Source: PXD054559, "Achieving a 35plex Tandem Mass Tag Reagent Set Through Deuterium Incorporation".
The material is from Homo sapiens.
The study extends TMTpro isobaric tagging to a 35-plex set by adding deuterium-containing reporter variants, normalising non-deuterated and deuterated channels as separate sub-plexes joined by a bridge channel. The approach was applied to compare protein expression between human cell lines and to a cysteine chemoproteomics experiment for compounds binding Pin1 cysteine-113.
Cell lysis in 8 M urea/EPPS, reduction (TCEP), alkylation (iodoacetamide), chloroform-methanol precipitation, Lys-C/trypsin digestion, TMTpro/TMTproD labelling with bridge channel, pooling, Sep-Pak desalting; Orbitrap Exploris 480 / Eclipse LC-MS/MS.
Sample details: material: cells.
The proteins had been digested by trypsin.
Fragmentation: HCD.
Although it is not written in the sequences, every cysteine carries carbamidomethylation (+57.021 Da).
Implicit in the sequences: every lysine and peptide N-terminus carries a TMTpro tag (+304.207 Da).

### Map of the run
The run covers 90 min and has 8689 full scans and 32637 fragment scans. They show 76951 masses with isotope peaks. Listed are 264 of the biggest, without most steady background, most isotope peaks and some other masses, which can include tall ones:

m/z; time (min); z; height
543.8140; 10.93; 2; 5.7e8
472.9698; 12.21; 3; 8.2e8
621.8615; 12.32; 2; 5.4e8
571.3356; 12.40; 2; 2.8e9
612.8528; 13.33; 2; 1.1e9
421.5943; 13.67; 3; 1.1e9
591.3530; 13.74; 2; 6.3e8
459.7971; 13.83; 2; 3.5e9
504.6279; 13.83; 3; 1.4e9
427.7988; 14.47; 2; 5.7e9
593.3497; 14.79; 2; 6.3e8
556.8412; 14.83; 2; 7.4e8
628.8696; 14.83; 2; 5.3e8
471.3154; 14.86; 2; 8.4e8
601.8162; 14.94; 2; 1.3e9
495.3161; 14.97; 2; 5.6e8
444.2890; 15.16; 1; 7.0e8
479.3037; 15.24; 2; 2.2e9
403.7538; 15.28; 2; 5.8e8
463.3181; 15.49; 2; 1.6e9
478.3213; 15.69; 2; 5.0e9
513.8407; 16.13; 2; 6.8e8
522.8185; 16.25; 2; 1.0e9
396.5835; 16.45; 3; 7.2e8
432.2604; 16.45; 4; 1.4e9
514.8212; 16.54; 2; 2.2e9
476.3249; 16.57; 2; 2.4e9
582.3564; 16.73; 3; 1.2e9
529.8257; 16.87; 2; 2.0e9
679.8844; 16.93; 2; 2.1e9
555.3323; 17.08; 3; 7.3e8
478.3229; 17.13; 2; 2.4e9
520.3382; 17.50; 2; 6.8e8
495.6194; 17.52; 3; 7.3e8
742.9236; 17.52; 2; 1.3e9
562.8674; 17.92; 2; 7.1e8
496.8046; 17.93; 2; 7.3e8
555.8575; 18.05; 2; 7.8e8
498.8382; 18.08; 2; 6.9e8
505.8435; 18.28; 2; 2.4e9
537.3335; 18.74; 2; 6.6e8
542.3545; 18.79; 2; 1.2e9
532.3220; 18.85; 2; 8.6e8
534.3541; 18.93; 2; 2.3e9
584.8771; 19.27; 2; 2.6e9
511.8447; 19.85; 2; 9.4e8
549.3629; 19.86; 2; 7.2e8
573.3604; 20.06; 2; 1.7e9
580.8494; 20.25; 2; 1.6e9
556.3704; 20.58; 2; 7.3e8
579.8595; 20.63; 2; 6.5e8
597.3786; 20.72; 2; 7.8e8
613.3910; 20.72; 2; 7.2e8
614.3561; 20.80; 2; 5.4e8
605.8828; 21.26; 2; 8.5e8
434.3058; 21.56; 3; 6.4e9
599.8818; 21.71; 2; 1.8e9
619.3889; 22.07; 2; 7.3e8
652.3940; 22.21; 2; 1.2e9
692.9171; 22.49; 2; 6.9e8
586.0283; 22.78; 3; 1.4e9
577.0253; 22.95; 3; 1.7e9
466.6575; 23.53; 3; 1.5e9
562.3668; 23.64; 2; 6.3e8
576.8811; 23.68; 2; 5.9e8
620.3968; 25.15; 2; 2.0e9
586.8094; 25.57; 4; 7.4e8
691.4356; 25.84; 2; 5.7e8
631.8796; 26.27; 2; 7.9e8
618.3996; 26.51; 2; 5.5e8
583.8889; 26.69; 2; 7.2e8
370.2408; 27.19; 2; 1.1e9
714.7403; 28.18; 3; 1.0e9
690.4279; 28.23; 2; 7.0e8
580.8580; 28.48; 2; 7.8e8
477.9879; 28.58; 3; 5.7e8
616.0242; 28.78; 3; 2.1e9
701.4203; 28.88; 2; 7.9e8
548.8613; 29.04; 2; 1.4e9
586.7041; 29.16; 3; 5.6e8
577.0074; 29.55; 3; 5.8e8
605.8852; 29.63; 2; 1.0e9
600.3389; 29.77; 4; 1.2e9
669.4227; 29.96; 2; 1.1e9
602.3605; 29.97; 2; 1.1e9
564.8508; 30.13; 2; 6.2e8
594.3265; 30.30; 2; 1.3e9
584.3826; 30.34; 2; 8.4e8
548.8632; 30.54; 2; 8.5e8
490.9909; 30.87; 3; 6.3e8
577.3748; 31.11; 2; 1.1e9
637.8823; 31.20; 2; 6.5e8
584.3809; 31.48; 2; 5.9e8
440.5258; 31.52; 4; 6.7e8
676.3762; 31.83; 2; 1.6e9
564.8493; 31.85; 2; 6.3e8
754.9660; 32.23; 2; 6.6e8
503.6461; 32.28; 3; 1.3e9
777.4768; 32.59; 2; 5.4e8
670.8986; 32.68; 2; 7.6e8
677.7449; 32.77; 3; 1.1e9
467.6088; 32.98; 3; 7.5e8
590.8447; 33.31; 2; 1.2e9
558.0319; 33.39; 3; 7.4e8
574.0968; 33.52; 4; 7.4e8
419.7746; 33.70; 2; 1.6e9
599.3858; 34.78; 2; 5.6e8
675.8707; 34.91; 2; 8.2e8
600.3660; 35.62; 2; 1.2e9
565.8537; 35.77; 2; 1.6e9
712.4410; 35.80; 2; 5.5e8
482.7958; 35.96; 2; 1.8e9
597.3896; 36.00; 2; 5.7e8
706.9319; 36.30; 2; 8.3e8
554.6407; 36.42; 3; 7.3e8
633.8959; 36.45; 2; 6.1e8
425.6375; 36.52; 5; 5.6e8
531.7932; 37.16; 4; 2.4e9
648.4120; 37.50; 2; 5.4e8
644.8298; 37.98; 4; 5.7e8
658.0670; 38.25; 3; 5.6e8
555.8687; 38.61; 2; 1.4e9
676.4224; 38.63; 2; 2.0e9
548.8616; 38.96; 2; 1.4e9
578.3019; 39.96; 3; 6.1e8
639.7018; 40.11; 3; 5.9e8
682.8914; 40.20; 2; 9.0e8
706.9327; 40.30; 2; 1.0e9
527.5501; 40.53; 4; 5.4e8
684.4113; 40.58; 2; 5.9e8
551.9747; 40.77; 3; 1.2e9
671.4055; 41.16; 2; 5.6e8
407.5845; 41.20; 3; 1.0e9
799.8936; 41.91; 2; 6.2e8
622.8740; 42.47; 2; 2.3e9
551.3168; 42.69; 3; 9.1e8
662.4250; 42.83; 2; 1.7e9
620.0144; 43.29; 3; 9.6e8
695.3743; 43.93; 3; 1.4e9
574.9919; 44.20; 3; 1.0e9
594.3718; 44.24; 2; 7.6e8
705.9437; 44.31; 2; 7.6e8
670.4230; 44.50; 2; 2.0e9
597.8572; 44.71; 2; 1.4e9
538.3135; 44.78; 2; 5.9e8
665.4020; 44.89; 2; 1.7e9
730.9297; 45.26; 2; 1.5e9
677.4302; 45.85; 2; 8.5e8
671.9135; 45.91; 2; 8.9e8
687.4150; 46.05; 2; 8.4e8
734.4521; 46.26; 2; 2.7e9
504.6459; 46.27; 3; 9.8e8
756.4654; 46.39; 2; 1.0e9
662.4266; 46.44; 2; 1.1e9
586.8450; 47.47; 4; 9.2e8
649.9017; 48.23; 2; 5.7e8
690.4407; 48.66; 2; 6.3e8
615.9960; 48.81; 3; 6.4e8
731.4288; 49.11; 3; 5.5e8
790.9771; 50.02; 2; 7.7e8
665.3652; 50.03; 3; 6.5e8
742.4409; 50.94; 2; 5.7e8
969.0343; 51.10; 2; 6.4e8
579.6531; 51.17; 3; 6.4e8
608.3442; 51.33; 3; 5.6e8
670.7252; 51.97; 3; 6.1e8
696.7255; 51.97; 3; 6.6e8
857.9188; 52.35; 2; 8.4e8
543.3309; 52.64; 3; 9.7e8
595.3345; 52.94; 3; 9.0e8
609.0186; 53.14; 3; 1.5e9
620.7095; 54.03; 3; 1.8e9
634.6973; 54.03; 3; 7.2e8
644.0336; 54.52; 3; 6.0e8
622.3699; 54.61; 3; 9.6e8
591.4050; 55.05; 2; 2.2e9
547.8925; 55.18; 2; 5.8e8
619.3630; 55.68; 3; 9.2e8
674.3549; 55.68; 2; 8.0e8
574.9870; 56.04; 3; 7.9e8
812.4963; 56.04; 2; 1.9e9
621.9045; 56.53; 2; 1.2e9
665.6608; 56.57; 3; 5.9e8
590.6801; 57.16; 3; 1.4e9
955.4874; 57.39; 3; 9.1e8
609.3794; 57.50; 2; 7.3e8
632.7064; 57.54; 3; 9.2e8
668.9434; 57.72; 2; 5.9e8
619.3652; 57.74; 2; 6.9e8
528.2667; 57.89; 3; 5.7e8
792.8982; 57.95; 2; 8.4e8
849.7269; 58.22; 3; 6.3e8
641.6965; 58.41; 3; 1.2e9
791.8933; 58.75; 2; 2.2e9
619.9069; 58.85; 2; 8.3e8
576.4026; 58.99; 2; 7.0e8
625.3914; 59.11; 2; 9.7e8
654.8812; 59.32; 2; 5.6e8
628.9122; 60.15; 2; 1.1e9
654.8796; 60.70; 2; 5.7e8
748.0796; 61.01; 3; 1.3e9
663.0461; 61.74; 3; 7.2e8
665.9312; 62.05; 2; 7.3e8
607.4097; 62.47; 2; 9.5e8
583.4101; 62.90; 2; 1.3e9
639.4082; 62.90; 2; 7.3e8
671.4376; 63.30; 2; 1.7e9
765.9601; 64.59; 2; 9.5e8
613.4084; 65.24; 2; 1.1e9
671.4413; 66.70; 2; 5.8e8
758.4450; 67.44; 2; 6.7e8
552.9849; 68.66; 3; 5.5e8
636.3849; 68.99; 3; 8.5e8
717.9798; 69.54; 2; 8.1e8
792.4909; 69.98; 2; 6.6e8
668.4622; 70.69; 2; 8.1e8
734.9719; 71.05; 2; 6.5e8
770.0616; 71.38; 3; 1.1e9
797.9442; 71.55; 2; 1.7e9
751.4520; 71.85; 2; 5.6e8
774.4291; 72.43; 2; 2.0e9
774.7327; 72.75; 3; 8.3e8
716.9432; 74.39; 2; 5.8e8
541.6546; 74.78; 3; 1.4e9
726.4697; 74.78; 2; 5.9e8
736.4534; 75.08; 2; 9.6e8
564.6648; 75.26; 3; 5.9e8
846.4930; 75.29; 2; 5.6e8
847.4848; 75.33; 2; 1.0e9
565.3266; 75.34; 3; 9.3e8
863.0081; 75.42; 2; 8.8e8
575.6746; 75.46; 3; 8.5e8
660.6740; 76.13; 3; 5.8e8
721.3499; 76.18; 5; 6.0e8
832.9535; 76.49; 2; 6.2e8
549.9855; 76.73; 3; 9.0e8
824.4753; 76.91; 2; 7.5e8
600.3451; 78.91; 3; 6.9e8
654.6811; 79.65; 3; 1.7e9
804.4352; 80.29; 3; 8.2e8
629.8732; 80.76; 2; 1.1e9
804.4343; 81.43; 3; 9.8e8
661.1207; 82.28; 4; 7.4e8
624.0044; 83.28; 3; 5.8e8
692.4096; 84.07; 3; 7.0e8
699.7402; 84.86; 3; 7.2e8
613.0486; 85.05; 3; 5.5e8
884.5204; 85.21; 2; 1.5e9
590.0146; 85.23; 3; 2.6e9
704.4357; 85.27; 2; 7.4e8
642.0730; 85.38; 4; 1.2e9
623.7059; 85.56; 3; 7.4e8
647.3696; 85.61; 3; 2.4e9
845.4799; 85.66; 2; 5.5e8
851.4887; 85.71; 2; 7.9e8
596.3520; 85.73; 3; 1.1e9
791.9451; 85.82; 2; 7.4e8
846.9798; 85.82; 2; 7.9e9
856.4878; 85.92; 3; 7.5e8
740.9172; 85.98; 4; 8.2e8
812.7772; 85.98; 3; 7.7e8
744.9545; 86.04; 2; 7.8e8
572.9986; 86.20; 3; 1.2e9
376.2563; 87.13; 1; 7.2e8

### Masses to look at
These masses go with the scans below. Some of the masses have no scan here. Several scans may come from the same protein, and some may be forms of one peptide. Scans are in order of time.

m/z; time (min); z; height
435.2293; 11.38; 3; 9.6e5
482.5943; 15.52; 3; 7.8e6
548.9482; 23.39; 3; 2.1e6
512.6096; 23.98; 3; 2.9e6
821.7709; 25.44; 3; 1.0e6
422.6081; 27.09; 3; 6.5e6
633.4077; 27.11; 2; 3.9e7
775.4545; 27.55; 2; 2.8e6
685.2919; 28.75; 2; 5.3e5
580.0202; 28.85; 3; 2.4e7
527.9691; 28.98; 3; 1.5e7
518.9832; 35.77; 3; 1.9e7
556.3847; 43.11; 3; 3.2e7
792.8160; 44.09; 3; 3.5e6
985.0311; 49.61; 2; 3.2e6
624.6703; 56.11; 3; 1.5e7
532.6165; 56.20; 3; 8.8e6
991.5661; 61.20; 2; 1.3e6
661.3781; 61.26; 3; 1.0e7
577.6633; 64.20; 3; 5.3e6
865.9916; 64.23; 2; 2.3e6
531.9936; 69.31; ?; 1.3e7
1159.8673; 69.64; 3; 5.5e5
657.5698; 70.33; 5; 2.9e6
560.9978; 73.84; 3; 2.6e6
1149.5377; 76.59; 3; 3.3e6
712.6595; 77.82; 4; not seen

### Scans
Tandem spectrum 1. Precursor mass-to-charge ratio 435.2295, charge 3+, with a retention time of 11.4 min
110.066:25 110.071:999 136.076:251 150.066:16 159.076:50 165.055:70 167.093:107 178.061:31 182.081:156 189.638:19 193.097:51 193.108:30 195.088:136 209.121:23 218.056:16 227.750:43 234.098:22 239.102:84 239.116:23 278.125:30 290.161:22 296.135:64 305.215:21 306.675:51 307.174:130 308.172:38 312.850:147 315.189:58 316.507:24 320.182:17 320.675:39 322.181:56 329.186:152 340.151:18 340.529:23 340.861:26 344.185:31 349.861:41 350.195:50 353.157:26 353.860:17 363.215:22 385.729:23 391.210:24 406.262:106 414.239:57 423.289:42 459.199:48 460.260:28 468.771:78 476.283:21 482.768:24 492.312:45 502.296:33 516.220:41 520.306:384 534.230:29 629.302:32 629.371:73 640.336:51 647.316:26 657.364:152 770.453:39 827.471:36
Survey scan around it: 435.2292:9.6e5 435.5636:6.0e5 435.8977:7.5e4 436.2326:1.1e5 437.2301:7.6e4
Identified fragments: 110.071 [immonium H], 136.076 [immonium Y], 159.076 [internal-TG], 167.093 [internal-GH-CO], 182.081 [y1], 195.088 [internal-GH], 239.102 [y2], 239.116 [internal-HT], 278.125 [internal-GHT-H2O], 296.135 [internal-GHT], 305.215 [tag ion], 308.172 [internal-HIG], 320.182 [b3-H2O^2+], 320.675 [b3-NH3^2+], 329.186 [b3^2+], 340.151 [y3], 353.157 [internal-GHTG], 385.729 [b4^2+], 406.262 [b1], 414.239 [b5^2+], 459.199 [y4-H2O], 482.768 [b6^2+], 492.312 [a2], 502.296 [b2-H2O], 516.220 [y5-H2O], 520.306 [b2], 534.230 [y5], 629.302 [y6-H2O], 629.371 [a3], 640.336 [b3-NH3], 647.316 [y6], 657.364 [b3], 770.453 [b4], 827.471 [b5]
Match: TNHIGHTGY
How sure: 99%
Source protein: Small ribosomal subunit protein RACK1 (RACK1, P63244)

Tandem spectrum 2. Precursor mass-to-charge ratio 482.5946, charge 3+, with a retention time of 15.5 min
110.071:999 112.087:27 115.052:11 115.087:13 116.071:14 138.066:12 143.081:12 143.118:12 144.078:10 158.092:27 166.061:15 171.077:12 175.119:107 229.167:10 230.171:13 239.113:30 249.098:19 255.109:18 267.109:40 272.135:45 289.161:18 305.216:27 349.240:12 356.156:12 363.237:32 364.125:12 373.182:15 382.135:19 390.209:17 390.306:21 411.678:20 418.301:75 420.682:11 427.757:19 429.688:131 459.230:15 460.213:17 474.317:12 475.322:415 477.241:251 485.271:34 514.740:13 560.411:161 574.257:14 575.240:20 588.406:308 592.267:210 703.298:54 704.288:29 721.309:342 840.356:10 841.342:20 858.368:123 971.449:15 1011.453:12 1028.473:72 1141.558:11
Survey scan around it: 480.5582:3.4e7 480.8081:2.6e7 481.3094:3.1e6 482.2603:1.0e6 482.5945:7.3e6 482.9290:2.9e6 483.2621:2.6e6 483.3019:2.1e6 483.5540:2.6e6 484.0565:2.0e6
Identified fragments: 110.071 [immonium H], 112.087 [immonium R-NH3], 158.092 [y1-NH3], 175.119 [y1], 239.113 [internal-HE-CO], 249.098 [internal-HE-H2O], 267.109 [internal-HE], 272.135 [y2-NH3], 289.161 [y2], 305.216 [tag ion], 363.237 [b4^2+], 364.125 [internal-HED-H2O], 373.182 [y3-NH3], 382.135 [internal-HED], 390.209 [y3], 390.306 [a1], 418.301 [b1], 420.682 [y7-H2O^2+], 427.757 [b5^2+], 429.688 [y7^2+], 459.230 [y4-H2O], 460.213 [y4-NH3], 475.322 [b2], 477.241 [y4], 485.271 [b6^2+], 514.740 [y9^2+], 560.411 [a3], 574.257 [y5-H2O], 575.240 [y5-NH3], 588.406 [b3], 592.267 [y5], 703.298 [y6-H2O], 704.288 [y6-NH3], 721.309 [y6], 840.356 [y7-H2O], 841.342 [y7-NH3], 858.368 [y7], 971.449 [y8], 1011.453 [y9-NH3], 1028.473 [y9]
Match: LGIHEDSTNR
How sure: 99%
Source protein: Heat shock protein HSP 90-beta (HSP90AB1, P08238)

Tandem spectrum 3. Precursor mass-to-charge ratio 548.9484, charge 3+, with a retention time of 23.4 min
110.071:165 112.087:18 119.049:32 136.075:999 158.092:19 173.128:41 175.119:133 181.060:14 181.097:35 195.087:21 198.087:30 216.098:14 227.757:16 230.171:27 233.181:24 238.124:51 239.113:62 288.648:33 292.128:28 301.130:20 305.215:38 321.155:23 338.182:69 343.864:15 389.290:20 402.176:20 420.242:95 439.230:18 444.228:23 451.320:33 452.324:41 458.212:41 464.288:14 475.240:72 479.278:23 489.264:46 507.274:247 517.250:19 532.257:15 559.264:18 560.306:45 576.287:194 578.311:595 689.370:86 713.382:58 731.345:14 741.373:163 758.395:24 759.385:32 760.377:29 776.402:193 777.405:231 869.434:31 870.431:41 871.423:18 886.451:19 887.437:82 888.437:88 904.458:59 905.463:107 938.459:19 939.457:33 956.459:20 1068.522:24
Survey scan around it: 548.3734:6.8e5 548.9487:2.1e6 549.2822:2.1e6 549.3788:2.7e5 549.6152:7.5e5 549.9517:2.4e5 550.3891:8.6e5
Identified fragments: 110.071 [immonium H], 112.087 [immonium R-NH3], 136.075 [immonium Y], 158.092 [y1-NH3], 175.119 [y1], 198.087 [internal-QS-H2O], 216.098 [internal-QS], 238.124 [y3^2+], 239.113 [internal-TH], 288.648 [y4^2+], 292.128 [internal-YQ], 301.130 [internal-HY], 305.215 [tag ion], 321.155 [y2-NH3], 338.182 [y2], 402.176 [internal-THY], 420.242 [b1], 439.230 [internal-SITH], 444.228 [y7-NH3^2+], 458.212 [y3-NH3], 475.240 [y3], 479.278 [a2], 489.264 [b2-H2O], 507.274 [b2], 559.264 [y4-NH3], 560.306 [b3-H2O], 576.287 [y4], 578.311 [b3], 689.370 [y5], 713.382 [a4], 741.373 [b4], 758.395 [y6-H2O], 759.385 [y6-NH3], 776.402 [y6], 869.434 [b5], 886.451 [y7-H2O], 887.437 [y7-NH3], 888.437 [y7-NH3 isotope], 904.458 [y7], 938.459 [b6-H2O], 956.459 [b6]
Match: DSAYQSITHYR
How sure: 99%
Source protein: Emerin (EMD, P50402)

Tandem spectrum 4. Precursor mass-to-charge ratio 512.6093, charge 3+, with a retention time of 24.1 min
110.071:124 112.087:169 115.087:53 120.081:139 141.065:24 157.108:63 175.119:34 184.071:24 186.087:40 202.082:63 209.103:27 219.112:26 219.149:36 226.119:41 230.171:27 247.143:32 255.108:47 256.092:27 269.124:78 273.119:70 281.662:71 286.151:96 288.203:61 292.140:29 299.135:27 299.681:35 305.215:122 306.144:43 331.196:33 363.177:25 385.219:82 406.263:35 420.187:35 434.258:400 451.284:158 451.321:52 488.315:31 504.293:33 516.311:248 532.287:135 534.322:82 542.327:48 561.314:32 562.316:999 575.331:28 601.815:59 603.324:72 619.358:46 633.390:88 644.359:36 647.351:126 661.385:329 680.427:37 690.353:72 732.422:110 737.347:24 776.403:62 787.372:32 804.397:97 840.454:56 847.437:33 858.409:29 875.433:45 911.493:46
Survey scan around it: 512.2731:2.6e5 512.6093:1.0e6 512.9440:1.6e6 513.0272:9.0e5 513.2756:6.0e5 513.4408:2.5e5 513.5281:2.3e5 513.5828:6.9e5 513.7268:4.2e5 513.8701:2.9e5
Identified fragments: 112.087 [immonium R-NH3], 120.081 [immonium F], 157.108 [y1-H2O], 175.119 [y1], 184.071 [internal-NS-H2O], 186.087 [internal-AN], 202.082 [internal-NS], 219.112 [internal-AF], 219.149 [internal-FV-CO], 247.143 [internal-FV], 255.108 [internal-ANS-H2O], 269.124 [y2-NH3], 273.119 [internal-ANS], 286.151 [y2], 305.215 [tag ion], 306.144 [internal-SAF], 385.219 [y3], 406.263 [a1], 420.187 [internal-NSAF], 434.258 [b1], 532.287 [y4], 534.322 [a2], 562.316 [b2], 603.324 [y5], 633.390 [a3], 644.359 [b3-NH3], 661.385 [b3], 690.353 [y6], 732.422 [b4], 787.372 [y7-NH3], 804.397 [y7], 858.409 [y8-NH3], 875.433 [y8]
Match: EQVANSAFVE(-18.01)R
How sure: 85%
Runners-up: something unlisted (15%)
Source protein: Heat shock protein HSP 90-beta (HSP90AB1, P08238) (or a close relative)

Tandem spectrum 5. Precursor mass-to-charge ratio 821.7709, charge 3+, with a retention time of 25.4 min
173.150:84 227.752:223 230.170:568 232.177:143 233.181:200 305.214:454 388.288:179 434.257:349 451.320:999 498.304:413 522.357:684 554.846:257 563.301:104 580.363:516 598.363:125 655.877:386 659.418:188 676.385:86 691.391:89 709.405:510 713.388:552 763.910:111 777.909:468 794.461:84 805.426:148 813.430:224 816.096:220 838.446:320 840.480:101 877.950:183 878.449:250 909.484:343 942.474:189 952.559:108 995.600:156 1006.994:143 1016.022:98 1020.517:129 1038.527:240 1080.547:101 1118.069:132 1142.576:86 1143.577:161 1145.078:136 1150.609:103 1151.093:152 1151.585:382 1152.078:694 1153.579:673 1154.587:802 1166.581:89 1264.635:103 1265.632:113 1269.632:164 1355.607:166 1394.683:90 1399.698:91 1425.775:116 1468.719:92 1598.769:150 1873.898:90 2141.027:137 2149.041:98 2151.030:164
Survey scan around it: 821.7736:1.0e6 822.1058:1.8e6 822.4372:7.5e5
Identified fragments: 305.214 [tag ion], 434.257 [b1], 451.320 [y1], 498.304 [b3^2+], 554.846 [b4^2+], 580.363 [y2], 598.363 [b5^2+], 655.877 [b6^2+], 691.391 [y3-H2O], 709.405 [y3], 713.388 [b7^2+], 777.909 [b8^2+], 813.430 [b9^2+], 816.096 [prec-NH3^3+], 838.446 [y4], 877.950 [b10^2+], 878.449 [b10^2+ isotope], 909.484 [y5], 942.474 [b11^2+], 995.600 [b3], 1006.994 [b12^2+], 1020.517 [y6-H2O], 1038.527 [y6], 1355.607 [y9], 1425.775 [b7]
Match: EKEISDDEAEEEK
How sure: 98%
Source protein: Heat shock protein HSP 90-beta (HSP90AB1, P08238)

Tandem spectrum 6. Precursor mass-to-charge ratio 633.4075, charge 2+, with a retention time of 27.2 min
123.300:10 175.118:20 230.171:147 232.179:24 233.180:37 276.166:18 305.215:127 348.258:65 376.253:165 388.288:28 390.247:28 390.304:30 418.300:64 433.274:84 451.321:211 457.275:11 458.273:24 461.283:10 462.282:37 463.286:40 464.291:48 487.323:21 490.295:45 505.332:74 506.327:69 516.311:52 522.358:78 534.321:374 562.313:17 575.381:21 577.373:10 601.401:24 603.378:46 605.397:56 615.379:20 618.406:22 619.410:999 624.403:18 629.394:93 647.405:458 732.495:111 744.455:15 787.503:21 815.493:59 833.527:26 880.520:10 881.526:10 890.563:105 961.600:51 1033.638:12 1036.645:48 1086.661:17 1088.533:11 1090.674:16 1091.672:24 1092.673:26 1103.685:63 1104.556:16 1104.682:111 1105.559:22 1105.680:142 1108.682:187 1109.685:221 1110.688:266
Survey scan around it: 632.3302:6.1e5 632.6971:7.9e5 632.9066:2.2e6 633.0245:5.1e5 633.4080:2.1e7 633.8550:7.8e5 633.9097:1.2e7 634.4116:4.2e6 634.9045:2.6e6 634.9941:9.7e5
Identified fragments: 305.215 [tag ion], 348.258 [a1], 376.253 [b1], 433.274 [b2], 451.321 [y1], 505.332 [y2-NH3], 506.327 [a3], 516.311 [b3-H2O], 522.358 [y2], 534.321 [b3], 601.401 [y3-H2O], 619.410 [y3], 624.403 [prec-H2O^2+], 629.394 [b4-H2O], 647.405 [b4], 732.495 [y4], 744.455 [b5], 787.503 [a6], 815.493 [b6], 890.563 [y6]
Match: AGTLPAK
How sure: 99%
Source protein: Prostaglandin reductase 3 (PTGR3, Q8N4Q0)

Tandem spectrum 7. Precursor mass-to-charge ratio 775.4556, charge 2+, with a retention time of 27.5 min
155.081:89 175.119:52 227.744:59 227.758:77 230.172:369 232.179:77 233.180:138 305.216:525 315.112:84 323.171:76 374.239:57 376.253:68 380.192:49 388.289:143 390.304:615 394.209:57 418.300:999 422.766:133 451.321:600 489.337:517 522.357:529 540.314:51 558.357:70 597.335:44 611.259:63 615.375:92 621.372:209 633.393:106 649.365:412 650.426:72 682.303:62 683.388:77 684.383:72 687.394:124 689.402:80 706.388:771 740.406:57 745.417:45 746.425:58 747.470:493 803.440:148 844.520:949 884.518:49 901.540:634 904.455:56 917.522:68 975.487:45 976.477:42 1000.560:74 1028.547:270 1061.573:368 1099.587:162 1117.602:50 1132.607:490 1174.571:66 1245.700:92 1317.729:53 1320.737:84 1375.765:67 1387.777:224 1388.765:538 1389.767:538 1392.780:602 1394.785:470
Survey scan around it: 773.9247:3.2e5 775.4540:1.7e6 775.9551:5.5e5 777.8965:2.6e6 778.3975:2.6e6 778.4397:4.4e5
Identified fragments: 155.081 [internal-GP], 305.216 [tag ion], 315.112 [internal-CGP], 323.171 [internal-PPQ], 374.239 [y4^2+], 380.192 [internal-GPPQ], 390.304 [a1], 394.209 [internal-PPQA], 418.300 [b1], 422.766 [y5^2+], 451.321 [y1], 489.337 [b2], 522.357 [y2], 621.372 [a3], 633.393 [y3-NH3], 649.365 [b3], 706.388 [b4], 747.470 [y4], 803.440 [b5], 844.520 [y5], 884.518 [y6-NH3], 901.540 [y6], 1000.560 [a7], 1028.547 [b7], 1061.573 [y7], 1099.587 [b8], 1132.607 [y8]
Match: IACGPPQAK
How sure: 99%
Source protein: Protein PRRC2C (PRRC2C, Q9Y520)

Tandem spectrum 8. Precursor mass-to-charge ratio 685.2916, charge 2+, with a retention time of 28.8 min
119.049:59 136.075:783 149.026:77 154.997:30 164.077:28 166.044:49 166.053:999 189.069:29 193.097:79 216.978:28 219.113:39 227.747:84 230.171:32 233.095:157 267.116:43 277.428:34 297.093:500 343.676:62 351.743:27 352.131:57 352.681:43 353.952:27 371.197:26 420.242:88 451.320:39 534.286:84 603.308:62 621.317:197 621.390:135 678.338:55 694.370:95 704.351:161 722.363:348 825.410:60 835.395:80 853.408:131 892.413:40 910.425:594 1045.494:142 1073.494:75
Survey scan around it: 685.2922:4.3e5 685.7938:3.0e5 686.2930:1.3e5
Identified fragments: 136.075 [immonium Y], 166.053 [y1], 189.069 [internal-MG], 233.095 [y2-CH4SO], 297.093 [y2], 352.131 [internal-MGY], 420.242 [b1], 534.286 [b2], 603.308 [b3-H2O], 621.317 [b3], 694.370 [a4], 704.351 [b4-H2O], 722.363 [b4], 825.410 [a5], 835.395 [b5-H2O], 853.408 [b5], 892.413 [b6-H2O], 910.425 [b6], 1045.494 [a7], 1073.494 [b7]
Match: DNSTMGYMM(+15.99)
How sure: 98%
Source protein: Heat shock protein HSP 90-beta (HSP90AB1, P08238) (or a close relative)

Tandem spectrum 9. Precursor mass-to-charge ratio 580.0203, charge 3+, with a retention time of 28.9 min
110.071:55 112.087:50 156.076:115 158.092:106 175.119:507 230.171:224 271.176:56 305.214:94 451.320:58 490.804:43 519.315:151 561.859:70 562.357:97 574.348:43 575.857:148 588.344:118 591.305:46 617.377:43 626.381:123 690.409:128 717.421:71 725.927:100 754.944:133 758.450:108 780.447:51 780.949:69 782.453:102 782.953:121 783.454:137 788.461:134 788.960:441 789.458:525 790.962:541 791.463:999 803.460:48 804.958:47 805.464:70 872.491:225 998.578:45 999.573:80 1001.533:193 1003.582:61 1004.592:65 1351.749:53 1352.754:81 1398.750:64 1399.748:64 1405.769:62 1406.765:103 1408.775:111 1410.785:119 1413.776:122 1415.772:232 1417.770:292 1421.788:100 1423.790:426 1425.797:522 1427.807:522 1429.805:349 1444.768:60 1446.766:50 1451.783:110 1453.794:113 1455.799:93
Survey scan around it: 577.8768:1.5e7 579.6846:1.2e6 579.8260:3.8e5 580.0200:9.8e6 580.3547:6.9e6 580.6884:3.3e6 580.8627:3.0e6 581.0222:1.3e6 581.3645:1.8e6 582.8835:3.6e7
Identified fragments: 112.087 [immonium R-NH3], 158.092 [y1-NH3], 175.119 [y1], 271.176 [y2-NH3], 305.214 [tag ion], 490.804 [b3^2+], 519.315 [b4^2+], 574.348 [prec-NH3^3+], 575.857 [b5^2+], 588.344 [y5], 617.377 [b6-H2O^2+], 626.381 [b6^2+], 690.409 [b7^2+], 717.421 [b8-NH3^2+], 725.927 [b8^2+], 758.450 [y7], 872.491 [y8], 1001.533 [y9]
Match: KENGITQALR
How sure: 99%
Source protein: G patch domain-containing protein 4 (GPATCH4, Q5T3I0)

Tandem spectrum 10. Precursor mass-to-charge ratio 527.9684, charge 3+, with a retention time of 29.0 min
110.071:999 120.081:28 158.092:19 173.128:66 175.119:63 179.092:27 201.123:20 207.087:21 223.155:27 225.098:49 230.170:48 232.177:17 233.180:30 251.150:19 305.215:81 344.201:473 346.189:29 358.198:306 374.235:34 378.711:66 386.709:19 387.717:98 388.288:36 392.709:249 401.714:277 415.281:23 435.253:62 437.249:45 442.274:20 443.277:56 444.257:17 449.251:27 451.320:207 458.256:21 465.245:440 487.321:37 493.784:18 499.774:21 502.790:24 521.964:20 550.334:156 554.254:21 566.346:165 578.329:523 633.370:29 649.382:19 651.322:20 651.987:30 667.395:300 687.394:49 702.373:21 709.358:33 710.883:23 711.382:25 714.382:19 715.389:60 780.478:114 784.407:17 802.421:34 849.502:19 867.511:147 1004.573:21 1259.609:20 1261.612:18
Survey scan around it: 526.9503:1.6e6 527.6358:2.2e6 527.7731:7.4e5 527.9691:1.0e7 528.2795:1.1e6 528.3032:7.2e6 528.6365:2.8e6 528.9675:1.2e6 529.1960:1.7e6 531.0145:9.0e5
Identified fragments: 110.071 [immonium H], 173.128 [internal-SL-CO], 201.123 [internal-SL], 207.087 [internal-HS-H2O], 223.155 [internal-LH-CO], 225.098 [internal-HS], 251.150 [internal-LH], 305.215 [tag ion], 358.198 [b3^2+], 392.709 [b4-H2O^2+], 401.714 [b4^2+], 437.249 [a1], 449.251 [b5-H2O^2+], 451.320 [y1], 458.256 [b5^2+], 465.245 [b1], 493.784 [y6-H2O^2+], 499.774 [b6-H2O^2+], 502.790 [y6^2+], 521.964 [prec-H2O^3+], 550.334 [a2], 566.346 [y2], 578.329 [b2], 649.382 [y3-H2O], 667.395 [y3], 687.394 [a3], 715.389 [b3], 780.478 [y4], 784.407 [b4-H2O], 802.421 [b4], 849.502 [y5-H2O], 867.511 [y5], 1004.573 [y6]
Match: CLHSLTDK
How sure: 99%
Source protein: Symplekin (SYMPK, Q92797)

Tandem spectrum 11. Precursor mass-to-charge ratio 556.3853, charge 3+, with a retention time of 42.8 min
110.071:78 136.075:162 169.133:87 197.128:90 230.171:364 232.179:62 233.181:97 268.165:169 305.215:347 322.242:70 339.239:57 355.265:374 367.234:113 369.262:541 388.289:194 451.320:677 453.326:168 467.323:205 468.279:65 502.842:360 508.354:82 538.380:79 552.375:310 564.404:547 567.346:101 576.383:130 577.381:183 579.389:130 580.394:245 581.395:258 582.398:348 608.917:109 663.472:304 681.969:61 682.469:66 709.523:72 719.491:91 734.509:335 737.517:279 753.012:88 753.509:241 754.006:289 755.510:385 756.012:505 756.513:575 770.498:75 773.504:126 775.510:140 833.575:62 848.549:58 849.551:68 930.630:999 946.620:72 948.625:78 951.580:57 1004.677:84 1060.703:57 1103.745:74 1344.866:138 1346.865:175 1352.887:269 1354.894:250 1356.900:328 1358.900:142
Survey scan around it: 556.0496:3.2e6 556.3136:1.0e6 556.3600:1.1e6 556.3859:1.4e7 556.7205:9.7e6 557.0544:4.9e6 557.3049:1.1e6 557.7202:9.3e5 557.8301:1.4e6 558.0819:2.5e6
Identified fragments: 268.165 [internal-PVA], 305.215 [tag ion], 367.234 [internal-PVAV], 369.262 [b1^2+], 451.320 [y1], 467.323 [b3^2+], 502.842 [b4^2+], 552.375 [b5^2+], 564.404 [y2], 608.917 [b6^2+], 663.472 [y3], 709.523 [a1], 734.509 [y4], 737.517 [b1], 833.575 [y5], 930.630 [y6], 1004.677 [b4], 1103.745 [b5]
Match: KPVAVLK
How sure: 99%
Source protein: UAP56-interacting factor (FYTTD1, Q96QD9)

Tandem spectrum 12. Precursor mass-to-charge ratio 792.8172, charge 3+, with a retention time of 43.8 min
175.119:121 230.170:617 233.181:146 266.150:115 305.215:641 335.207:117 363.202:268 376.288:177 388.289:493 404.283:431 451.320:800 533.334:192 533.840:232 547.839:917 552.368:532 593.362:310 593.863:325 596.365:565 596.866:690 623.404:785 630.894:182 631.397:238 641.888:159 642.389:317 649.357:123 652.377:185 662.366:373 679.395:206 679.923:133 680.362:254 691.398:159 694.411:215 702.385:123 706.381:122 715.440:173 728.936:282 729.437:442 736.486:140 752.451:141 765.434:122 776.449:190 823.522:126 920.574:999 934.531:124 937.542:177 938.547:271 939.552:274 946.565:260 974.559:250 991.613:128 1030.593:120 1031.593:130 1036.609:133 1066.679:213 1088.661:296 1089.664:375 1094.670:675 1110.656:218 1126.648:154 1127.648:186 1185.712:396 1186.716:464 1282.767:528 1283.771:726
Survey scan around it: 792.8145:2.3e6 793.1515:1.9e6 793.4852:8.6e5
Identified fragments: 266.150 [internal-PPA], 305.215 [tag ion], 363.202 [internal-PPPA], 376.288 [a1], 404.283 [b1], 451.320 [y1], 547.839 [b4^2+], 552.368 [y2], 593.362 [y9^2+], 593.863 [y9^2+ isotope], 596.365 [b5^2+], 596.866 [b5^2+ isotope], 623.404 [y3], 641.888 [y10^2+], 662.366 [b3], 691.398 [internal-EEK], 728.936 [b8^2+], 729.437 [b8^2+ isotope], 736.486 [y4], 823.522 [y5], 920.574 [y6], 991.613 [y7], 1066.679 [a4], 1088.661 [y8], 1089.664 [y8 isotope], 1094.670 [b4], 1185.712 [y9], 1186.716 [y9 isotope], 1282.767 [y10], 1283.771 [y10 isotope]
Match: VEEKPPPAPSIATK
How sure: 99%
Source protein: Protein PRRC2C (PRRC2C, Q9Y520)

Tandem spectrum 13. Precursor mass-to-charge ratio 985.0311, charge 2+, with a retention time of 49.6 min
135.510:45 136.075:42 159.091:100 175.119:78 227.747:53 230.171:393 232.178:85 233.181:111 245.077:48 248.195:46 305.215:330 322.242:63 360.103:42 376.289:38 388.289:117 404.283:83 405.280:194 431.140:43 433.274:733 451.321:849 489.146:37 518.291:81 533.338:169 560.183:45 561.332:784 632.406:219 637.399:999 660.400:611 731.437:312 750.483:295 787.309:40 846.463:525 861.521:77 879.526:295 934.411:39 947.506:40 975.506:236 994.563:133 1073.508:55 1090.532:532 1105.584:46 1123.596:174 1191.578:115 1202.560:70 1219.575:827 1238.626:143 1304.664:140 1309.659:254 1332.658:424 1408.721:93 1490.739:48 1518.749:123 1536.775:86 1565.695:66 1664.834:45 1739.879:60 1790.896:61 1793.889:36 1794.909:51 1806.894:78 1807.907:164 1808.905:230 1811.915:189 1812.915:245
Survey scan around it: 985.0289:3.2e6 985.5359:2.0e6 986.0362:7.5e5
Identified fragments: 159.091 [immonium W], 245.077 [internal-DE], 305.215 [tag ion], 360.103 [internal-DED], 405.280 [a1], 431.140 [internal-ADED], 433.274 [b1], 451.321 [y1], 489.146 [internal-DEDE], 533.338 [a2], 561.332 [b2], 632.406 [a3], 637.399 [y2], 660.400 [b3], 731.437 [b4], 750.483 [y3], 846.463 [b5], 861.521 [y4-H2O], 879.526 [y4], 947.506 [a6], 975.506 [b6], 1073.508 [b7-NH3], 1090.532 [b7], 1105.584 [y6-H2O], 1123.596 [y6], 1191.578 [a8], 1202.560 [b8-NH3], 1219.575 [b8], 1238.626 [y7], 1304.664 [a9], 1309.659 [y8], 1332.658 [b9], 1408.721 [y9], 1490.739 [a10], 1518.749 [b10], 1536.775 [y10]
Match: QQVADEDEIWK
How sure: 99%
Source protein: Protein PRRC2C (PRRC2C, Q9Y520)

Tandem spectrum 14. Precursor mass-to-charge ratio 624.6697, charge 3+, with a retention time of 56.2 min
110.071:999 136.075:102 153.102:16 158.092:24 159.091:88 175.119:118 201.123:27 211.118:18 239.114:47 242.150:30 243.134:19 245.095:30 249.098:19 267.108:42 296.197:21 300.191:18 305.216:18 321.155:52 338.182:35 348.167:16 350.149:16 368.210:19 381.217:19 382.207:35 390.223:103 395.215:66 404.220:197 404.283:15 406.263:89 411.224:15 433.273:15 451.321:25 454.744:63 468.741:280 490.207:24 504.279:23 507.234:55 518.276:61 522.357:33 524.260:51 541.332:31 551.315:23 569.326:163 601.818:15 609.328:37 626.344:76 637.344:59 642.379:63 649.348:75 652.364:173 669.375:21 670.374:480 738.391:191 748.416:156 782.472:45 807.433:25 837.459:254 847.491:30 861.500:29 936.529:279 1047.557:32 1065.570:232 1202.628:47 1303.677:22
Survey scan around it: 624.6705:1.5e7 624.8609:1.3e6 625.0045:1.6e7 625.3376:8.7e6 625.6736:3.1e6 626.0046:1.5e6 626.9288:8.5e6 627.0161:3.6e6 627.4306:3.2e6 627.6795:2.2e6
Identified fragments: 110.071 [immonium H], 136.075 [immonium Y], 158.092 [y1-NH3], 159.091 [immonium W], 175.119 [y1], 201.123 [internal-VT], 211.118 [internal-TH-CO], 239.114 [internal-TH], 249.098 [internal-HE-H2O], 267.108 [internal-HE], 300.191 [internal-VVT], 305.216 [tag ion], 321.155 [y2-NH3], 338.182 [y2], 350.149 [internal-WY], 395.215 [b4-H2O^2+], 404.220 [b4^2+], 406.263 [b1], 468.741 [b5^2+], 507.234 [y3-NH3], 518.276 [b6^2+], 524.260 [y3], 541.332 [a2], 551.315 [b2-H2O], 569.326 [b2], 601.818 [y9^2+], 609.328 [b8-H2O^2+], 637.344 [y4], 642.379 [a3], 652.364 [b3-H2O], 670.374 [b3], 738.391 [y5], 807.433 [b4], 837.459 [y6], 936.529 [y7], 1047.557 [y8-H2O], 1065.570 [y8], 1202.628 [y9], 1303.677 [y10]
Match: TYTHEVVTLWYR
How sure: 99%
Source protein: Cyclin-dependent kinase 2 (CDK2, P24941) (or a close relative)

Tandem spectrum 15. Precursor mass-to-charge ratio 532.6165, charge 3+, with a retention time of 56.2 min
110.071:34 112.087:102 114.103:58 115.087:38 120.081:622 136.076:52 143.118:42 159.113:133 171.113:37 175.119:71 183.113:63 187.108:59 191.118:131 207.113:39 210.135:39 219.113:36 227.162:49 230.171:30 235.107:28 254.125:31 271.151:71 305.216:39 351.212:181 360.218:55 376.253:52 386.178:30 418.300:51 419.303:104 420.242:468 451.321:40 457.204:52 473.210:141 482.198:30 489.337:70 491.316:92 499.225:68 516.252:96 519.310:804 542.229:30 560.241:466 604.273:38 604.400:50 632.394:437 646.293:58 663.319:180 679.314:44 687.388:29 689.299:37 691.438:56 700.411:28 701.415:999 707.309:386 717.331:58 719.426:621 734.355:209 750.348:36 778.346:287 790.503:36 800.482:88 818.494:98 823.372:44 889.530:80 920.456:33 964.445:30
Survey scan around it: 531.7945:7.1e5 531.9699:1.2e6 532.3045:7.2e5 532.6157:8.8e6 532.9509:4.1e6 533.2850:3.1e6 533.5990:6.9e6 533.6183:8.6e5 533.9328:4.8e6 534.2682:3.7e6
Identified fragments: 112.087 [immonium R-NH3], 120.081 [immonium F], 143.118 [internal-VA-CO], 159.113 [internal-SV-CO], 171.113 [internal-VA], 175.119 [y1], 187.108 [internal-SV], 191.118 [internal-AF-CO], 207.113 [internal-FS-CO], 219.113 [internal-AF], 235.107 [internal-FS], 271.151 [y2-H2O], 305.216 [tag ion], 386.178 [y3], 420.242 [b1], 473.210 [y4], 491.316 [a2], 519.310 [b2], 542.229 [y5-H2O], 560.241 [y5], 604.400 [a3], 632.394 [b3], 689.299 [y6-H2O], 701.415 [b4-H2O], 707.309 [y6], 719.426 [b4], 778.346 [y7], 790.503 [a5], 800.482 [b5-H2O], 818.494 [b5], 889.530 [b6], 964.445 [y9]
Match: DVLSVAFSSD(-18.01)NR
How sure: 30%
Runners-up: DVLSVAFSS(-18.01)DNR (10%); something unlisted (60%)
The fragments leave the site open.
Source protein: Small ribosomal subunit protein RACK1 (RACK1, P63244), if the peptide is right

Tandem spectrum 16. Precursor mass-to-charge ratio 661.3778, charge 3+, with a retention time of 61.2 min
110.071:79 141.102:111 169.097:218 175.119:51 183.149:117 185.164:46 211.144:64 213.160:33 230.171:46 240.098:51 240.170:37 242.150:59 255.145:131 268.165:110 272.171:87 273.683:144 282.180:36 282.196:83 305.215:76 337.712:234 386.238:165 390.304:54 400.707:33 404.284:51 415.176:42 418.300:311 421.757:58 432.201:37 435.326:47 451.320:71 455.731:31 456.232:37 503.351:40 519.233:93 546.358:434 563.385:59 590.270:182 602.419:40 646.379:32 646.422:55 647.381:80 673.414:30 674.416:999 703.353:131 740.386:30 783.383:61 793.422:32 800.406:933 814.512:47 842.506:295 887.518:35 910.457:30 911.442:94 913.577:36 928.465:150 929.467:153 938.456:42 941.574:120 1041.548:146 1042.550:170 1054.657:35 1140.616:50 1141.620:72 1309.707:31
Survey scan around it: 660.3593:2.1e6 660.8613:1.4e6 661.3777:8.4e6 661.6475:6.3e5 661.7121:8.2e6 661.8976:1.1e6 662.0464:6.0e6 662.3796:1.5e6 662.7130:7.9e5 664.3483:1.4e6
Identified fragments: 141.102 [internal-PA-CO], 169.097 [internal-PA], 175.119 [y1], 183.149 [internal-PL-CO], 185.164 [internal-VL-CO], 211.144 [internal-PL], 213.160 [internal-VL], 242.150 [internal-LQ], 255.145 [y2-NH3], 268.165 [internal-PAV], 272.171 [y2], 282.180 [internal-PLA], 305.215 [tag ion], 390.304 [a1], 400.707 [y7^2+], 415.176 [y3-NH3], 418.300 [b1], 432.201 [y3], 455.731 [y8-H2O^2+], 519.233 [y4], 546.358 [b2], 590.270 [y5], 646.422 [a3], 674.416 [b3], 703.353 [y6], 783.383 [y7-NH3], 800.406 [y7], 814.512 [a5], 842.506 [b5], 910.457 [y8-H2O], 911.442 [y8-NH3], 913.577 [a6], 928.465 [y8], 929.467 [y8 isotope], 941.574 [b6], 1041.548 [y9], 1042.550 [y9 isotope], 1054.657 [b7], 1140.616 [y10]
Match: LQQPAVLQPLASCPR
How sure: 99%
Source protein: Geranylgeranyl transferase type-2 subunit alpha (RABGGTA, Q92696)

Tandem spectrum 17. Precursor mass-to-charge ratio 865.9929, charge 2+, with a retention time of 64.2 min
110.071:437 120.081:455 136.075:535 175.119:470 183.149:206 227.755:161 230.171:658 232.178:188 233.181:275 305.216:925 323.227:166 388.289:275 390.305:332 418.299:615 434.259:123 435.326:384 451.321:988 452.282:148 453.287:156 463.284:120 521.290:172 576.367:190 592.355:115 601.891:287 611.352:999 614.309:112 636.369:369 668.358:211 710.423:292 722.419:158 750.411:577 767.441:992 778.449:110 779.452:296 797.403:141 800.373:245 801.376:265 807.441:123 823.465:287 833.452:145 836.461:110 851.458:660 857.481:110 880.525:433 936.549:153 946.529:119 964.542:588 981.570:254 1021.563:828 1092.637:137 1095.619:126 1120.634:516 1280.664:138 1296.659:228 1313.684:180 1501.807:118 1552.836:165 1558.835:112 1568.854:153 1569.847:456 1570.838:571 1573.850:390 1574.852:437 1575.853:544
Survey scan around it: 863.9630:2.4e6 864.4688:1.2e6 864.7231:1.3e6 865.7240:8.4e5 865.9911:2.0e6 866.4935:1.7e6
Identified fragments: 305.216 [tag ion], 390.305 [a1], 418.299 [b1], 451.321 [y1], 611.352 [y2], 636.369 [b2], 710.423 [y3], 722.419 [a3], 750.411 [b3], 767.441 [y4], 823.465 [a4], 833.452 [b4-H2O], 851.458 [b4], 857.481 [prec-NH3^2+], 880.525 [y5], 936.549 [a5], 946.529 [b5-H2O], 964.542 [b5], 981.570 [y6], 1021.563 [b6], 1092.637 [a7], 1095.619 [y7], 1120.634 [b7], 1280.664 [b8], 1296.659 [y8-NH3], 1313.684 [y8]
Match: LW(+31.99)NTLGVCK
How sure: 90%
Source protein: Small ribosomal subunit protein RACK1 (RACK1, P63244)

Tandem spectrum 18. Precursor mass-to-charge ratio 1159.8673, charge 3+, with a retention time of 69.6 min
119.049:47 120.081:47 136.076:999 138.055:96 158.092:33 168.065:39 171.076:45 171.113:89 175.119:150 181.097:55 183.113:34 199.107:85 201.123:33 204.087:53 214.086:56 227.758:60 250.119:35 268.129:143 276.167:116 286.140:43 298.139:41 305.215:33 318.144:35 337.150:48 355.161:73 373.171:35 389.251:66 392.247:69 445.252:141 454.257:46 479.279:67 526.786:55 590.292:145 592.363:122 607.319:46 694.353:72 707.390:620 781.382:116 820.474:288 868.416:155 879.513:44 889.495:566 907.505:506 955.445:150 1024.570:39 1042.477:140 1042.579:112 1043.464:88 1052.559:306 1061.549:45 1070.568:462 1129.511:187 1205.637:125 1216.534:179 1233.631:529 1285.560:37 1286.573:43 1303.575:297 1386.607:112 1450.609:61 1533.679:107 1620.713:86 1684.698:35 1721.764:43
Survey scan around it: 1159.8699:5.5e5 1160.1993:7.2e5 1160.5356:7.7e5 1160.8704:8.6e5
Identified fragments: 120.081 [immonium F], 136.076 [immonium Y], 158.092 [y1-NH3], 171.113 [internal-PT-CO], 175.119 [y1], 181.097 [internal-PT-H2O], 183.113 [internal-SL-H2O], 199.107 [internal-PT], 201.123 [internal-SL], 268.129 [internal-PTS-H2O], 276.167 [y2], 286.140 [internal-PTS], 305.215 [tag ion], 373.171 [internal-PTSS], 389.251 [y3], 392.247 [b1], 479.279 [b2], 590.292 [y4-NH3], 592.363 [b3], 607.319 [y4], 694.353 [y5], 707.390 [b4], 781.382 [y6], 820.474 [b5], 868.416 [y7], 879.513 [a6], 889.495 [b6-H2O], 907.505 [b6], 955.445 [y8], 1042.477 [y9], 1042.579 [a7], 1052.559 [b7-H2O], 1070.568 [b7], 1129.511 [y10], 1205.637 [a8], 1216.534 [y11], 1233.631 [b8], 1285.560 [y12-H2O], 1286.573 [y12-H2O isotope], 1303.575 [y12], 1386.607 [y13-CH4SO], 1450.609 [y13], 1533.679 [y14-CH4SO], 1620.713 [y15-CH4SO], 1684.698 [y15], 1721.764 [y16-CH4SO]
Match: SSLDLSYYPTSSSTSFM(+15.99)SSSSSSSSW(+31.99)LTR
How sure: 90%
Source protein: Emerin (EMD, P50402)

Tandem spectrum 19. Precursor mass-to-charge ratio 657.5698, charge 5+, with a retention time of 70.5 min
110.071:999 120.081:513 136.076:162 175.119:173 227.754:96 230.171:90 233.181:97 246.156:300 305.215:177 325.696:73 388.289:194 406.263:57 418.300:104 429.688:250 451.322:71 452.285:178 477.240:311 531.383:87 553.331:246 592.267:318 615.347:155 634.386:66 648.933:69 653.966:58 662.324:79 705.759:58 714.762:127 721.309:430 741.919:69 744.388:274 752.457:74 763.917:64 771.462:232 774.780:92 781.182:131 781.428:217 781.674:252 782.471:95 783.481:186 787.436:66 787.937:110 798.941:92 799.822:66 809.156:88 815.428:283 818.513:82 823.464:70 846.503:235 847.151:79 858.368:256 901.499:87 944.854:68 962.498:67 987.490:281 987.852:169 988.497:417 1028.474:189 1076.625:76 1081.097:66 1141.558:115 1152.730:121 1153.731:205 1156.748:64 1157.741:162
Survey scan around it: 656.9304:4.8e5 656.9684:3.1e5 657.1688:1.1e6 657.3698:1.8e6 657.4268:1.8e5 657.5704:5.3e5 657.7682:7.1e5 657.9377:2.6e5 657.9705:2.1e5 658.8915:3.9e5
Identified fragments: 110.071 [immonium H], 120.081 [immonium F], 136.076 [immonium Y], 175.119 [y1], 305.215 [tag ion], 429.688 [y7^2+], 452.285 [b1], 477.240 [y4], 592.267 [y5], 615.347 [b2], 634.386 [internal-SKN], 721.309 [y6], 744.388 [b3], 787.436 [y11^2+], 787.937 [y11^2+ isotope], 815.428 [b4], 858.368 [y7], 962.498 [b5], 1028.474 [y9], 1141.558 [y10]
Match: FYEAFSKNLKLGIHEDSTNR isolated at M+2
How sure: 95%
Runners-up: FYEAFSKN(+0.98)LKLGIHEDSTNR isolated at M+1 (5%)
Either deamidation, or the instrument picked a heavier isotope.
Source protein: Heat shock protein HSP 90-beta (HSP90AB1, P08238)

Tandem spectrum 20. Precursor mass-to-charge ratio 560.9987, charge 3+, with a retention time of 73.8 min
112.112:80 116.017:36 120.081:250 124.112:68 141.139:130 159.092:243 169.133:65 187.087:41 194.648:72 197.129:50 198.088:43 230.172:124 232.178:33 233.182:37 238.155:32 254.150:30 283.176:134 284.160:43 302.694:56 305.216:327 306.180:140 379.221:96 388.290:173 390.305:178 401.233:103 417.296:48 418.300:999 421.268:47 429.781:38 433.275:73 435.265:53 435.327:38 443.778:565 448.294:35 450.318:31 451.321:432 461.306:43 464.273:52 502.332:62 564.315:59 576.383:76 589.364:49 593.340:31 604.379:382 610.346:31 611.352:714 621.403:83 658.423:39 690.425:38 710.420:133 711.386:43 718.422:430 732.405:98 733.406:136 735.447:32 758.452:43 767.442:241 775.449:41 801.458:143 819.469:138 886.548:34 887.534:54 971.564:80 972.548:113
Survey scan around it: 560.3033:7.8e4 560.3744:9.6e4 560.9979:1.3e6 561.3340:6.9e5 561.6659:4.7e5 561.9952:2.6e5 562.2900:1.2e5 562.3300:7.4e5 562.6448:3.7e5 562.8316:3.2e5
Compared with scan 17, the neutral mass is about 50.00 Da lighter. Shared peaks include scan 17's b1, y1, y2, y3 and y4. Moved by the same mass: scan 17's b4 to 801.458, b6 to 971.564.
Identified fragments: 159.092 [immonium W], 169.133 [internal-T(-18.01)L-CO], 197.129 [internal-T(-18.01)L], 198.088 [internal-NT(-18.01)], 254.150 [internal-T(-18.01)LG], 305.216 [tag ion], 306.180 [y2^2+], 390.305 [a1], 418.300 [b1], 451.321 [y1], 576.383 [a2], 593.340 [y2-H2O], 604.379 [b2], 611.352 [y2], 690.425 [a3], 710.420 [y3], 718.422 [b3], 767.442 [y4], 801.458 [b4], 971.564 [b6]
Match: LWNT(-18.01)LGVCK
How sure: 85%
Runners-up: something unlisted (15%)
Source protein: Small ribosomal subunit protein RACK1 (RACK1, P63244)

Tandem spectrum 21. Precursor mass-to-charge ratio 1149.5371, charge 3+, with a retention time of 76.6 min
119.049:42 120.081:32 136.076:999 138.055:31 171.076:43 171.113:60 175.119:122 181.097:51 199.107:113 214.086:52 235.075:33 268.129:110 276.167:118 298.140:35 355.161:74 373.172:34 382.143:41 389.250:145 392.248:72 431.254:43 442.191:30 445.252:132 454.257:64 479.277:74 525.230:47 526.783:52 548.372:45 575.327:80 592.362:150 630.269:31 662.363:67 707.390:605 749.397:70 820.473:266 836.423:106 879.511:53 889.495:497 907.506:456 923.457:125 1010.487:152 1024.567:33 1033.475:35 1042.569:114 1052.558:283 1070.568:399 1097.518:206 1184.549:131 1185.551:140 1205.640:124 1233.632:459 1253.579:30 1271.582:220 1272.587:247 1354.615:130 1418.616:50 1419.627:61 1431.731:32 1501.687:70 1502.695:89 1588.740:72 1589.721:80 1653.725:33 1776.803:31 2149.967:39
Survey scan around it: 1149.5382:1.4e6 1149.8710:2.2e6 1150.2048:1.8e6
Identified fragments: 120.081 [immonium F], 136.076 [immonium Y], 171.113 [internal-PT-CO], 175.119 [y1], 181.097 [internal-PT-H2O], 199.107 [internal-PT], 235.075 [internal-M(+15.99)S], 276.167 [y2], 373.172 [internal-PTSS], 382.143 [internal-SFM(+15.99)], 389.250 [y3], 392.248 [b1], 479.277 [b2], 525.230 [internal-YYPT], 575.327 [y4], 592.362 [b3], 662.363 [y5], 707.390 [b4], 749.397 [y6], 820.473 [b5], 836.423 [y7], 879.511 [a6], 889.495 [b6-H2O], 907.506 [b6], 923.457 [y8], 1010.487 [y9], 1042.569 [a7], 1052.558 [b7-H2O], 1070.568 [b7], 1097.518 [y10], 1184.549 [y11], 1185.551 [y11 isotope], 1205.640 [a8], 1233.632 [b8], 1253.579 [y12-H2O], 1271.582 [y12], 1272.587 [y12 isotope], 1354.615 [y13-CH4SO], 1418.616 [y13], 1419.627 [y13 isotope], 1431.731 [b10], 1501.687 [y14-CH4SO], 1502.695 [y14-CH4SO isotope], 1776.803 [y17-CH4SO]
Match: SSLDLSYYPTSSSTSFM(+15.99)SSSSSSSSWLTR isolated at M+1
How sure: 99%
Source protein: Emerin (EMD, P50402)

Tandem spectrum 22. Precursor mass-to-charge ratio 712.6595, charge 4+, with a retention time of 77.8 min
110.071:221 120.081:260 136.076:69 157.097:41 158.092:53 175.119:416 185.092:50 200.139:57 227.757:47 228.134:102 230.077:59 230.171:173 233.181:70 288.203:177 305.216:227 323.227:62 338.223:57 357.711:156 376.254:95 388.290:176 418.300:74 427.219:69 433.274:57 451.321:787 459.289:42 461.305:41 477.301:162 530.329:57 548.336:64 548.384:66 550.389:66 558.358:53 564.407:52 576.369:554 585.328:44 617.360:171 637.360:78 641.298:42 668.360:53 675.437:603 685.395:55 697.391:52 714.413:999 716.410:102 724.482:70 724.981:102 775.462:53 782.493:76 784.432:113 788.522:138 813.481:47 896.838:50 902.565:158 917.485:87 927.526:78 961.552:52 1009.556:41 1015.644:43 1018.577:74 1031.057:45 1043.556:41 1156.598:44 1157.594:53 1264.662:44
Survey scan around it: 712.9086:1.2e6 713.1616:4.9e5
Identified fragments: 157.097 [internal-PS-CO], 158.092 [y1-NH3], 175.119 [y1], 185.092 [internal-PS], 200.139 [internal-LN-CO], 228.134 [internal-LN], 230.077 [internal-ND], 288.203 [y2], 305.216 [tag ion], 357.711 [y6^2+], 376.254 [b1], 427.219 [internal-PSIE], 459.289 [b2-H2O], 477.301 [b2], 530.329 [y4], 548.336 [internal-KD], 558.358 [b3-H2O], 576.369 [b3], 617.360 [y5], 675.437 [b4], 697.391 [y6-NH3], 714.413 [y6], 724.482 [b8^2+], 724.981 [b8^2+ isotope], 775.462 [internal-NIKD], 788.522 [b5], 813.481 [y7], 902.565 [b6], 927.526 [y8], 1009.556 [b13-NH3^2+], 1015.644 [b7], 1156.598 [y10], 1157.594 [y10 isotope]
Match: ATVVLNIKDENDNVPSIEIR
How sure: 99%
Source protein: Protocadherin-7 (PCDH7, O60245)

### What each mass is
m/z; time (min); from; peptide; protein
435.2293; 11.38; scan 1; TNHIGHTGY; RACK1
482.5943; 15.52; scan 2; LGIHEDSTNR; HSP90AB1
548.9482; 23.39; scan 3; DSAYQSITHYR; EMD
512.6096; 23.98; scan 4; EQVANSAFVE(-18.01)R; HSP90AB1 (or a close relative)
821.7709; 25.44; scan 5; EKEISDDEAEEEK; HSP90AB1
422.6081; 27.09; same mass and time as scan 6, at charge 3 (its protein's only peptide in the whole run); AGTLPAK; PTGR3 (rests on one peptide)
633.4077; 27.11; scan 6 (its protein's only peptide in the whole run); AGTLPAK; PTGR3 (rests on one peptide)
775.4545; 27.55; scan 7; IACGPPQAK; PRRC2C
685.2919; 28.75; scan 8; DNSTMGYMM(+15.99); HSP90AB1 (or a close relative)
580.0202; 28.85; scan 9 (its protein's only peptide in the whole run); KENGITQALR; GPATCH4 (rests on one peptide)
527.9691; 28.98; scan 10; CLHSLTDK; SYMPK
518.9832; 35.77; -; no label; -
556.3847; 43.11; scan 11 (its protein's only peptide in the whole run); KPVAVLK; FYTTD1 (rests on one peptide)
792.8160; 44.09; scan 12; VEEKPPPAPSIATK; PRRC2C
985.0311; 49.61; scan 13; QQVADEDEIWK; PRRC2C
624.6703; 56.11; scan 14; TYTHEVVTLWYR; CDK2 (or a close relative)
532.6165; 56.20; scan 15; DVLSVAFSSD(-18.01)NR (only a guess); RACK1, if the peptide is right
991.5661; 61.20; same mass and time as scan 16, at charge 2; LQQPAVLQPLASCPR; RABGGTA
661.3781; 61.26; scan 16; LQQPAVLQPLASCPR; RABGGTA
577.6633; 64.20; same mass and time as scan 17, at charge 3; LW(+31.99)NTLGVCK; RACK1
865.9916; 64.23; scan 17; LW(+31.99)NTLGVCK; RACK1
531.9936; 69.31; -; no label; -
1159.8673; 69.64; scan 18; SSLDLSYYPTSSSTSFM(+15.99)SSSSSSSSW(+31.99)LTR; EMD
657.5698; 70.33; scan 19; FYEAFSKNLKLGIHEDSTNR isolated at M+2; HSP90AB1
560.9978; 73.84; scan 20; LWNT(-18.01)LGVCK; RACK1
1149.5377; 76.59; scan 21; SSLDLSYYPTSSSTSFM(+15.99)SSSSSSSSWLTR isolated at M+1; EMD
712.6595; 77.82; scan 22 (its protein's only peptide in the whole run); ATVVLNIKDENDNVPSIEIR; PCDH7 (rests on one peptide)

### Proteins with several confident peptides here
- Scans 1, 17 and 20: 2 peptides of Small ribosomal subunit protein RACK1 (RACK1, P63244). These scans cover residues 131-139 and 186-194 of its 317 residues. Scan 15 may belong here too.
- Scans 2, 4, 5, 8 and 19: 5 peptides of Heat shock protein HSP 90-beta (HSP90AB1, P08238). These scans cover residues 222-234, 429-448, 492-502 and 613-621 of its 724 residues. 2 of the peptides could also come from a close relative.
- Scans 3, 18 and 21: 2 peptides of Emerin (EMD, P50402). These scans cover residues 158-168 and 175-203 of its 254 residues.
- Scans 7, 12 and 13: 3 peptides of Protein PRRC2C (PRRC2C, Q9Y520). These scans cover residues 221-229, 436-446 and 2864-2877 of its 2896 residues.